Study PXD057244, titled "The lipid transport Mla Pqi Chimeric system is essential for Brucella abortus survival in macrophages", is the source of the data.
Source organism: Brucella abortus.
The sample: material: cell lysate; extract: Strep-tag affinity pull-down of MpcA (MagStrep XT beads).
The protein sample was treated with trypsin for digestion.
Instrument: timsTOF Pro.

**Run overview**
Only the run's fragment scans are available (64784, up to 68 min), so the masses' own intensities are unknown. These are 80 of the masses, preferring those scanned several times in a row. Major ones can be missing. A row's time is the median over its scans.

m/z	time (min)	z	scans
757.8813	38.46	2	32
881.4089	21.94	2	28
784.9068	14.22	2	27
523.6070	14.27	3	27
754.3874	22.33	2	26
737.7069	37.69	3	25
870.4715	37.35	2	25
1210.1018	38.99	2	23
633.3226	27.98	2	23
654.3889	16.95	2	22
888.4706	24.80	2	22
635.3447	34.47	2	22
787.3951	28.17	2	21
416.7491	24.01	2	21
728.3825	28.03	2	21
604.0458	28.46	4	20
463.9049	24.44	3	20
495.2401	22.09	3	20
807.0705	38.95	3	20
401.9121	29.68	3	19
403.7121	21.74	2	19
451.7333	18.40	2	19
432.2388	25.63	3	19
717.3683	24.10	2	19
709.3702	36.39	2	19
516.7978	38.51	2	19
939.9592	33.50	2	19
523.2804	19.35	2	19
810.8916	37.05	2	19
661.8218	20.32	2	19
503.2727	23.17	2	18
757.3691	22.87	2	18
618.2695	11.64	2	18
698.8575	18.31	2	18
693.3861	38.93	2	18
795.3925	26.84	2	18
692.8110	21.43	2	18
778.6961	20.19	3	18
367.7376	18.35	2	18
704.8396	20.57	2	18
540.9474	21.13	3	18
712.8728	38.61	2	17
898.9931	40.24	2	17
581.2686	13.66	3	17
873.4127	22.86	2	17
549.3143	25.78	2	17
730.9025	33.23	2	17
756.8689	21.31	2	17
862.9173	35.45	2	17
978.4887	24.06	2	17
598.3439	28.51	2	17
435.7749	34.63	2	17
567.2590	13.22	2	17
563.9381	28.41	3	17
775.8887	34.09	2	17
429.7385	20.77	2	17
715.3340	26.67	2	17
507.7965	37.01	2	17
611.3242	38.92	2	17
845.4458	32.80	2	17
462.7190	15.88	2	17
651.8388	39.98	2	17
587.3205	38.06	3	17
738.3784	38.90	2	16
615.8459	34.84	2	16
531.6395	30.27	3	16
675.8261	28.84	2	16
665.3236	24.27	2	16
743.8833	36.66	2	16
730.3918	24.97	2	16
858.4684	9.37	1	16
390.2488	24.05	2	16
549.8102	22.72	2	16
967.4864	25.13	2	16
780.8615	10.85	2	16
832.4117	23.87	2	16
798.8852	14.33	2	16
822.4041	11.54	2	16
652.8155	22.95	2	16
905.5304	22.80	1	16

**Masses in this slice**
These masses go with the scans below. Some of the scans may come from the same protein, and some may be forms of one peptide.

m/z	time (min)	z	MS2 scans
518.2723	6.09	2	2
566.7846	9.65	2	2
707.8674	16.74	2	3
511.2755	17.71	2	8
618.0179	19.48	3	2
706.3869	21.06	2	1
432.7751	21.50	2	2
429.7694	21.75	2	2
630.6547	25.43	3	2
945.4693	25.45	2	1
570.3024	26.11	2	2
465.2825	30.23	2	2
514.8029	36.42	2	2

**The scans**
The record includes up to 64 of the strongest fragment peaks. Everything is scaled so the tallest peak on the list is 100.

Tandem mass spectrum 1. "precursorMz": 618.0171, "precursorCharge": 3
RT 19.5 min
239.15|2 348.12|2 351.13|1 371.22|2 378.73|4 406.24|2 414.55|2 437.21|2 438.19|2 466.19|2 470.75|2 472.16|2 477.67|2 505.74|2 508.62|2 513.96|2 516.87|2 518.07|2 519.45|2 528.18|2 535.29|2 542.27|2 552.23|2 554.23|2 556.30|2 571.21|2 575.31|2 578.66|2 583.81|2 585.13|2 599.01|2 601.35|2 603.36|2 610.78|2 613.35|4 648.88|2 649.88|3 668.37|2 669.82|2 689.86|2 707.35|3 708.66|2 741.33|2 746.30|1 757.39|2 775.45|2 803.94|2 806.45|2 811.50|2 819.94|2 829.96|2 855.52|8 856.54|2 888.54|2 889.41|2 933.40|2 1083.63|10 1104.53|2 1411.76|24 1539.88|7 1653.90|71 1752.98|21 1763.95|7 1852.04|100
Leading candidate: VVNKDNVVEVRPVTGAR (0.99)
Fragment ions: 378.73 y7²⁺ | 513.96 y14³⁺ | 556.30 b5 | 648.88 y12²⁺ | 775.45 b14²⁺ | 803.94 b15²⁺ | 855.52 y8 | 1083.63 y10 | 1411.76 y13 | 1539.88 y14 | 1653.90 y15 | 1752.98 y16 | 1852.04 precursor

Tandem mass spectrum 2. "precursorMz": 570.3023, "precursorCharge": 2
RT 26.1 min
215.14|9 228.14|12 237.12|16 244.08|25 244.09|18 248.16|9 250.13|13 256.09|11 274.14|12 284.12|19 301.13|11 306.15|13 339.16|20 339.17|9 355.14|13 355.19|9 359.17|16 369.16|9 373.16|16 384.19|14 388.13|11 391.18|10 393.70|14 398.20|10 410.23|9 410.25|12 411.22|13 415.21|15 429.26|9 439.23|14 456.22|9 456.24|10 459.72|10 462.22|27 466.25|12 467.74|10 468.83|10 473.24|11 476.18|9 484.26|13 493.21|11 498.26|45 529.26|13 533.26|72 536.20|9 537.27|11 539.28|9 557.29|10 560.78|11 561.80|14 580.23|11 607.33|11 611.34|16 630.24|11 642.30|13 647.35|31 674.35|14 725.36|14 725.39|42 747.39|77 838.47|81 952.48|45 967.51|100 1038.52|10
Leading candidate: TAELNLSYTK (0.99)
Fragment ions: 248.16 y2 | 274.14 a3 | 411.22 y3 | 415.21 b4 | 484.26 y8²⁺ | 498.26 y4 | 529.26 b5 | 611.34 y5 | 725.39 y6 | 838.47 y7 | 967.51 y8

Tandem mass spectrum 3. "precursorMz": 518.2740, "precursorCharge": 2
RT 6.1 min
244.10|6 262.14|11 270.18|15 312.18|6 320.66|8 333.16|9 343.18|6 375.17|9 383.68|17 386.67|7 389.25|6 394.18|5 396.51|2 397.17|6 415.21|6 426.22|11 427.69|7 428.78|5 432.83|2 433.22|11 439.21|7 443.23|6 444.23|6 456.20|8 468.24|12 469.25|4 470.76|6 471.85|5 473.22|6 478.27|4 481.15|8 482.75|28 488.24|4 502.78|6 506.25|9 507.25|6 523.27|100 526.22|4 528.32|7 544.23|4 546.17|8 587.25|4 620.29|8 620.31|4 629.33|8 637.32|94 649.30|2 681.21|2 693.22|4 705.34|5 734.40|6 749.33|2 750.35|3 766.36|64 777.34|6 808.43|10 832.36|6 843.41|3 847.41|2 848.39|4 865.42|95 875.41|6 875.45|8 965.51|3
Leading candidate: AVVENPNHR (0.99)
Fragment ions: 262.14 y4²⁺ | 270.18 b3 | 312.18 y2 | 375.17 y6-NH3²⁺ | 383.68 y6²⁺ | 426.22 y3 | 433.22 y7²⁺ | 482.75 y8²⁺ | 506.25 y4-NH3 | 523.27 y4 | 620.29 y5-NH3 | 637.32 y5 | 749.33 y6-NH3 | 766.36 y6 | 843.41 b8-H2O | 847.41 y7-H2O | 848.39 y7-NH3 | 865.42 y7

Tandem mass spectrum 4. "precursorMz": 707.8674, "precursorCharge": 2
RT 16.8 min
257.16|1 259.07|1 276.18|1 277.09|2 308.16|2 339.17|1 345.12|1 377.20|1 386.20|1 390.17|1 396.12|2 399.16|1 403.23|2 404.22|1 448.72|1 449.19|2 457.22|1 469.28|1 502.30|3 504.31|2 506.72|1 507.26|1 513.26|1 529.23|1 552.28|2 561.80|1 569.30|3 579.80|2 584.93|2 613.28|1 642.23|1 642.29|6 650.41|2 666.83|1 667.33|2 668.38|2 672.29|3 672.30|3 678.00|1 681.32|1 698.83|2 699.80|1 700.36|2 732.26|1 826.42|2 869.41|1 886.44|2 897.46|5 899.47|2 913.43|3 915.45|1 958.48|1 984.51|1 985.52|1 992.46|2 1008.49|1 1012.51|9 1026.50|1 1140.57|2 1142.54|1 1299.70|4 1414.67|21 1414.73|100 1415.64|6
Leading candidate: DAERAEQLVQQK (0.90)
Fragment ions: 386.20 y3-NH3 | 403.23 y3 | 457.22 b8²⁺ | 502.30 y4 | 672.29 b6 | 913.43 b8 | 984.51 a9 | 1012.51 b9 | 1140.57 b10 | 1299.70 y11 | 1414.73 precursor

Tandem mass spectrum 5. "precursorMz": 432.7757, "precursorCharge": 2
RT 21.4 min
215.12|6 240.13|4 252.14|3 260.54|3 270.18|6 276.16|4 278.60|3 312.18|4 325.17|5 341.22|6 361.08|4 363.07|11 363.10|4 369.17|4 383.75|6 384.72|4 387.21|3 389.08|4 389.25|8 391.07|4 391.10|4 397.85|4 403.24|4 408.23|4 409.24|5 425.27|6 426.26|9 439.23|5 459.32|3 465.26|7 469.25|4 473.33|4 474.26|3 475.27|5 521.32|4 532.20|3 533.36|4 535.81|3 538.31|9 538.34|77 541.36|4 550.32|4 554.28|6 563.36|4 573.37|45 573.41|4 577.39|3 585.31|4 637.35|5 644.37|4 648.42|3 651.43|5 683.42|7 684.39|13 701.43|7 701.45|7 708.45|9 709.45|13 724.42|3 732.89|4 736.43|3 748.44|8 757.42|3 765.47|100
Leading candidate: VGGILLHR (0.99)
Fragment ions: 312.18 y2 | 408.23 y3-NH3 | 521.32 y4-NH3 | 538.34 y4 | 651.43 y5 | 708.45 y6 | 748.44 y7-NH3 | 765.47 y7

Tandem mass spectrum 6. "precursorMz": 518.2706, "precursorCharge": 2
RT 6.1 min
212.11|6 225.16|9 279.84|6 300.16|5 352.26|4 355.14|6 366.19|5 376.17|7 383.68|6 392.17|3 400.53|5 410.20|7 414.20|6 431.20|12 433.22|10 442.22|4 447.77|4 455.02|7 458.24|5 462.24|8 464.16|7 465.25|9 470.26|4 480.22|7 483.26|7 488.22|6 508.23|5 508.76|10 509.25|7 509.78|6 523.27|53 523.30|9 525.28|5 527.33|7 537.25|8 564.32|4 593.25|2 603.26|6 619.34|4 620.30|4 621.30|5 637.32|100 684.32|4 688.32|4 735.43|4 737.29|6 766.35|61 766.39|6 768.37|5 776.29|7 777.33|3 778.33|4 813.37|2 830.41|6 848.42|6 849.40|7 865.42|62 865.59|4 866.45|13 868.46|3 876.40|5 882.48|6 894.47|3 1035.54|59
The same precursor as scan 3 and at about the same time. The peaks in common include scan 3's y4, y5, y6, y6²⁺, y7 and y7²⁺.
Leading candidate: AVVENPNHR (0.98)
Fragment ions: 383.68 y6²⁺ | 433.22 y7²⁺ | 523.27 y4 | 620.30 y5-NH3 | 637.32 y5 | 766.35 y6 | 865.42 y7

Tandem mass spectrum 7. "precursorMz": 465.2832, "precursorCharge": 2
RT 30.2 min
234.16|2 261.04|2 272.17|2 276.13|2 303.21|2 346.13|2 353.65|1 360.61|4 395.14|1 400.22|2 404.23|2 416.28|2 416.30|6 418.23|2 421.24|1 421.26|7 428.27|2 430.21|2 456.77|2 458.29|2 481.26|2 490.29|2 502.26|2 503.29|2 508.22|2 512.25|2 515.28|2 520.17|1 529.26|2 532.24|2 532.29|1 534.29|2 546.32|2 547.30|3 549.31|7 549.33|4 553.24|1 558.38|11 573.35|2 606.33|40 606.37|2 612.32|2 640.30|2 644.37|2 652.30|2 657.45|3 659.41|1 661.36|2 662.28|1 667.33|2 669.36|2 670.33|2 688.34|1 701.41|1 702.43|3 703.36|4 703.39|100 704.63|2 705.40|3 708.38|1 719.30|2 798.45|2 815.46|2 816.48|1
Leading candidate: LIPGQFVR (0.99)
Fragment ions: 276.13 int(QF) | 400.22 y7-NH3²⁺ | 404.23 y3-NH3 | 421.26 y3 | 549.31 y4 | 606.33 y5 | 703.39 y6 | 816.48 y7

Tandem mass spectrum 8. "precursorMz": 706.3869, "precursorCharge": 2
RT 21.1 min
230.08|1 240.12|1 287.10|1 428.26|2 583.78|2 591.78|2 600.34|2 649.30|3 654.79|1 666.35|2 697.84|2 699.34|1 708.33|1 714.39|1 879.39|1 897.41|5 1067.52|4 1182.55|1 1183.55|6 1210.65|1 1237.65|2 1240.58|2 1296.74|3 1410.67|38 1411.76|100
Leading candidate: DNVVEVRPVTGAR (0.90)
Fragment ions: 230.08 b2 | 428.26 y8²⁺ | 600.34 y6 | 1237.65 b12 | 1296.74 y12 | 1411.76 precursor

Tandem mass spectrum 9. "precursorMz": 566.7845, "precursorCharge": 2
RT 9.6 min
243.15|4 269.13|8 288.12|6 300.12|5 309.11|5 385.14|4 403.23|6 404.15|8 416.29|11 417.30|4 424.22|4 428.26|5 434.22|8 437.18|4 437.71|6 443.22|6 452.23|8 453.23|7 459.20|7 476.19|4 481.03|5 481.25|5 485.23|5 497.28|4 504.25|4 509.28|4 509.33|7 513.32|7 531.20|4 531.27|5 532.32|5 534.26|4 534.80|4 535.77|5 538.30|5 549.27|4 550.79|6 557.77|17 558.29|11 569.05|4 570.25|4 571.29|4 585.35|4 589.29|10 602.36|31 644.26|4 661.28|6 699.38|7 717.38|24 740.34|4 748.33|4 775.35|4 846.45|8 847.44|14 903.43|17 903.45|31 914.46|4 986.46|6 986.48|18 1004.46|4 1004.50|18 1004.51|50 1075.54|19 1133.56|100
Leading candidate: GATGEDADRLK (0.99)
Fragment ions: 269.13 b4-H2O | 288.12 int(TGE) | 416.29 y3 | 443.22 y8-H2O²⁺ | 452.23 y8²⁺ | 513.32 y4-H2O | 531.20 b6 | 557.77 precursor-H2O²⁺ | 602.36 y5 | 699.38 y6-H2O | 717.38 y6 | 903.45 y8 | 986.46 b10 | 986.48 y9-H2O | 1004.50 y9 | 1075.54 y10

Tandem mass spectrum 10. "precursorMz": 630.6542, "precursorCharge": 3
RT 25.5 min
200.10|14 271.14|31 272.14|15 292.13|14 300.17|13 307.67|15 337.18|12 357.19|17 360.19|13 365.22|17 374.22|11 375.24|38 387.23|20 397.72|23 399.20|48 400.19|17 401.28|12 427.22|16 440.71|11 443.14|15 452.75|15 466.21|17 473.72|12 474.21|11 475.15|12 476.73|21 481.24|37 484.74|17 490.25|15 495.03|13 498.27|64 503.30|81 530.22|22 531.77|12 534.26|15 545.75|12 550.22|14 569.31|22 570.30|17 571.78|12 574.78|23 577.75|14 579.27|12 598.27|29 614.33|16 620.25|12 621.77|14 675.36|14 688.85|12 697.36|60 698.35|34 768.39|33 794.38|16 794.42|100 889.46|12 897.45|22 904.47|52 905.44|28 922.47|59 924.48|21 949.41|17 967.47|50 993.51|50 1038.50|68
Leading candidate: AQAQVAQAEAQYQQSIR (0.99)
Fragment ions: 271.14 b3 | 292.13 int(QY) | 307.67 y5-NH3²⁺ | 375.24 y3 | 399.20 b4 | 400.19 int(AQAE) | 481.24 b5-NH3 | 498.27 b5 | 503.30 y4 | 569.31 b6 | 614.33 y5-NH3 | 697.36 b7 | 768.39 b8 | 794.42 y6 | 897.45 b9 | 904.47 y7-H2O | 905.44 y7-NH3 | 922.47 y7 | 993.51 y8

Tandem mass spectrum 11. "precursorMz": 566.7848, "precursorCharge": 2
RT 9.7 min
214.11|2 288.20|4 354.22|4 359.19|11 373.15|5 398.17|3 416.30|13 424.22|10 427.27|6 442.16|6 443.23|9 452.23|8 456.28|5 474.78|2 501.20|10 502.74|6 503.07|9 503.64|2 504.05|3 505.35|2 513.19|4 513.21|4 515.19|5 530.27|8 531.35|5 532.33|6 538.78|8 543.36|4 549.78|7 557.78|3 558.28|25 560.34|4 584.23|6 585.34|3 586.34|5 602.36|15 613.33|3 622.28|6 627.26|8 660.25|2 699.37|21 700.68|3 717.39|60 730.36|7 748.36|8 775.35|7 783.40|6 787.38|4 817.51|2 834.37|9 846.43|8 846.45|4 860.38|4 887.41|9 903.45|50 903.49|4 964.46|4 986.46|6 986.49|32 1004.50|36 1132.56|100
Same precursor as scan 9 and at about the same time. The peaks in common include scan 9's b10, y3, y5, y6, y8, y8²⁺ and y9.
Leading candidate: GATGEDADRLK (0.99)
Fragment ions: 359.19 y6²⁺ | 398.17 b5-H2O | 416.30 y3 | 452.23 y8²⁺ | 513.19 b6-H2O | 557.78 precursor-H2O²⁺ | 584.23 b7-H2O | 585.34 y5-NH3 | 602.36 y5 | 699.37 y6-H2O | 717.39 y6 | 846.43 y7 | 903.45 y8 | 986.46 b10 | 986.49 y9-H2O | 1004.50 y9 | 1132.56 precursor

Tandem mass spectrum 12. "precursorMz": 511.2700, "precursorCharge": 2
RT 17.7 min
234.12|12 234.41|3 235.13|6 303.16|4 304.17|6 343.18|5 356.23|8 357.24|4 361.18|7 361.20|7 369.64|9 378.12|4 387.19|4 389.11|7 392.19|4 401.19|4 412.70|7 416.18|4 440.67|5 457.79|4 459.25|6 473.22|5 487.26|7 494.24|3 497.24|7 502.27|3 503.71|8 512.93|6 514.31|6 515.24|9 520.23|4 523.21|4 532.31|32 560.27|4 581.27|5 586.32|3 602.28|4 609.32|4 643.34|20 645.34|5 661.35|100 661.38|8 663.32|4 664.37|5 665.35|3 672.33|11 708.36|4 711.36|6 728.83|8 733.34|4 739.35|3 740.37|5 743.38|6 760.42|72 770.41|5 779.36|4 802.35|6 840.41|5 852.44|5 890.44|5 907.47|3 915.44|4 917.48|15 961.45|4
Leading candidate: NFVEGTQVK (0.99)
Fragment ions: 234.12 a2 | 343.18 b3-H2O | 356.23 y3-H2O | 361.18 b3 | 387.19 int(VEGT) | 416.18 int(EGTQ) | 502.27 precursor-H2O²⁺ | 514.31 y5-H2O | 532.31 y5 | 643.34 y6-H2O | 661.35 y6 | 743.38 y7-NH3 | 760.42 y7 | 907.47 y8

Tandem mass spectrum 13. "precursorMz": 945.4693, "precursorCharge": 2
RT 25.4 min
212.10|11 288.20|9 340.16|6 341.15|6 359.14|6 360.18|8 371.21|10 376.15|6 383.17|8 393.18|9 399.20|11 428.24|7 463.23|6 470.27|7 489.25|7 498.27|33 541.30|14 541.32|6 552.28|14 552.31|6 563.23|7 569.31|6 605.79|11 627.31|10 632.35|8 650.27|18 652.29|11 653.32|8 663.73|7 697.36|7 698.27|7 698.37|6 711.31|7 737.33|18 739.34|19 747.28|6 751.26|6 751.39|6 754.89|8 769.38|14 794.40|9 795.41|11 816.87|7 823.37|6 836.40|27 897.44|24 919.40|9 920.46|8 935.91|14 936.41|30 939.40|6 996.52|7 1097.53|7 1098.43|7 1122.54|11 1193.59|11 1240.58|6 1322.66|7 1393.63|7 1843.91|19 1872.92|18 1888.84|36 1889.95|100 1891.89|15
The same neutral mass as scan 10, in a different charge state and at about the same time. The peaks in common include scan 10's b4, b5, b6, b7, b9 and y6.
Leading candidate: AQAQVAQAEAQYQQSIR (0.90)
Fragment ions: 288.20 y2 | 399.20 b4 | 498.27 b5 | 552.28 b6-NH3 | 569.31 b6 | 697.36 b7 | 794.40 y6 | 897.44 b9 | 1122.54 y9 | 1193.59 y10 | 1889.95 precursor

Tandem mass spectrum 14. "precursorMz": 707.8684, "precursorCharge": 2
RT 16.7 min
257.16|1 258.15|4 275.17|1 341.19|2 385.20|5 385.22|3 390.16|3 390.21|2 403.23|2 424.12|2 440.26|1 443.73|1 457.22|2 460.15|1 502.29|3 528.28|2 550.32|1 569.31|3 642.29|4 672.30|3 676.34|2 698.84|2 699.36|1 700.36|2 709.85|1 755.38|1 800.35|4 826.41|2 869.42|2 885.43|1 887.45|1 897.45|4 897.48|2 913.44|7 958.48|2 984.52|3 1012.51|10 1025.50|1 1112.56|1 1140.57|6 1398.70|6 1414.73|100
The same precursor as scan 4 and at about the same time. Recurring here: that scan's b6, b8, b8²⁺, b9, b10, y3 and y4.
Leading candidate: DAERAEQLVQQK (0.99)
Fragment ions: 258.15 y2-NH3 | 275.17 y2 | 385.22 y3-H2O | 403.23 y3 | 457.22 b8²⁺ | 502.29 y4 | 550.32 y9²⁺ | 672.30 b6 | 699.36 precursor-NH3²⁺ | 800.35 b7 | 913.44 b8 | 984.52 a9 | 1012.51 b9 | 1140.57 b10 | 1414.73 precursor
Apparently also in the isolation window: EM[+15.9949]LQAAIDHSQR (2+, m/z 707.84): 390.21 y3 | 642.29 y5 | 755.38 y6 | 897.45 y8

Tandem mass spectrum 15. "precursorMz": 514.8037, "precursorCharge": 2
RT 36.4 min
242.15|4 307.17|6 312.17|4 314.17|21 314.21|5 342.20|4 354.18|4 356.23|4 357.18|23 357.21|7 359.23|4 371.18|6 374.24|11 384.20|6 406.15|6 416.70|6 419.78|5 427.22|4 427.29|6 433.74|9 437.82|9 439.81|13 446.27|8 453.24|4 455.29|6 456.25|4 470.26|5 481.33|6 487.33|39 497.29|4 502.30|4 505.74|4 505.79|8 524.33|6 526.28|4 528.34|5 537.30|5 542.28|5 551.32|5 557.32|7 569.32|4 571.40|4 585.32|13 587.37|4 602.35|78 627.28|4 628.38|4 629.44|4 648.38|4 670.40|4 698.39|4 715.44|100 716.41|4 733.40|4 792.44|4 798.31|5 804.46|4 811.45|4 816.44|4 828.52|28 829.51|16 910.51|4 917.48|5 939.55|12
Leading candidate: AEILDIQVK (0.99)
Fragment ions: 242.15 int(IQ) | 314.17 b3 | 342.20 int(ILD) | 356.23 y3-H2O | 357.18 int(DIQ) | 357.21 y3-NH3 | 374.24 y3 | 456.25 int(DIQV) | 487.33 y4 | 505.79 precursor-H2O²⁺ | 542.28 b5 | 585.32 y5-NH3 | 602.35 y5 | 715.44 y6 | 828.52 y7 | 939.55 y8-H2O

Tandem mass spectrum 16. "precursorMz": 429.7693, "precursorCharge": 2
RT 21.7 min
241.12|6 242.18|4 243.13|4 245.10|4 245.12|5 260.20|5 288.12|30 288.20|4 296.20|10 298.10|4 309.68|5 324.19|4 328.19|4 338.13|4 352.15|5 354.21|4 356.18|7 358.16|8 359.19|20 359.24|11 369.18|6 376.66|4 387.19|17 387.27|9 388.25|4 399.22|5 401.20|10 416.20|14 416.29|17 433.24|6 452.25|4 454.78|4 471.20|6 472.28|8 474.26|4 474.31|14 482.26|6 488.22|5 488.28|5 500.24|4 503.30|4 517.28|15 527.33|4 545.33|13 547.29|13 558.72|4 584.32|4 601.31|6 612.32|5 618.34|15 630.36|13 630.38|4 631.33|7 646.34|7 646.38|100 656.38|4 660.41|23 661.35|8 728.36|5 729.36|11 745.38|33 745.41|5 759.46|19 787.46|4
Leading candidate: VITEGVIK (0.99)
Fragment ions: 242.18 y2-H2O | 260.20 y2 | 288.12 int(TEG) | 296.20 b3-H2O | 387.19 int(TEGV) | 401.20 int(ITEG) | 416.29 y4 | 482.26 b5-H2O | 545.33 y5 | 646.38 y6 | 759.46 y7

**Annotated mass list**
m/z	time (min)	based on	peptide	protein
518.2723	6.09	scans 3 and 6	AVVENPNHR	HlyD family secretion protein (Q57F67)
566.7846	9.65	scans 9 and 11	GATGEDADRLK	HlyD family secretion protein (Q57F67)
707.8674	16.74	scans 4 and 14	DAERAEQLVQQK	HlyD family secretion protein (Q57F67)
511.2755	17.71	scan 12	NFVEGTQVK	HlyD family secretion protein (Q57F67)
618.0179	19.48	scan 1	VVNKDNVVEVRPVTGAR	HlyD family secretion protein (Q57F67)
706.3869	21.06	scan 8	DNVVEVRPVTGAR	HlyD family secretion protein (Q57F67)
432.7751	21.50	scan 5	VGGILLHR	HlyD family secretion protein (Q57F67)
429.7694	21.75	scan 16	VITEGVIK	HlyD family secretion protein (Q57F67)
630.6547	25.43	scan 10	AQAQVAQAEAQYQQSIR	HlyD family secretion protein (Q57F67)
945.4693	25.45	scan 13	AQAQVAQAEAQYQQSIR	HlyD family secretion protein (Q57F67)
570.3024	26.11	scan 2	TAELNLSYTK	HlyD family secretion protein (Q57F67)
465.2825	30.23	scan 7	LIPGQFVR	HlyD family secretion protein (Q57F67)
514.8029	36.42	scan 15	AEILDIQVK	HlyD family secretion protein (Q57F67)

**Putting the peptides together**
- Scans 1, 2, 3, 4, 5, 6, 7, 8, 9, 10, 11, 12, 13, 14, 15 and 16: 12 peptides of HlyD family secretion protein (BruAb1_0317, Q57F67). These scans cover residues 71-87, 107-135, 165-174, 234-244, 279-304, 325-341 and 359-366 of its 397 residues.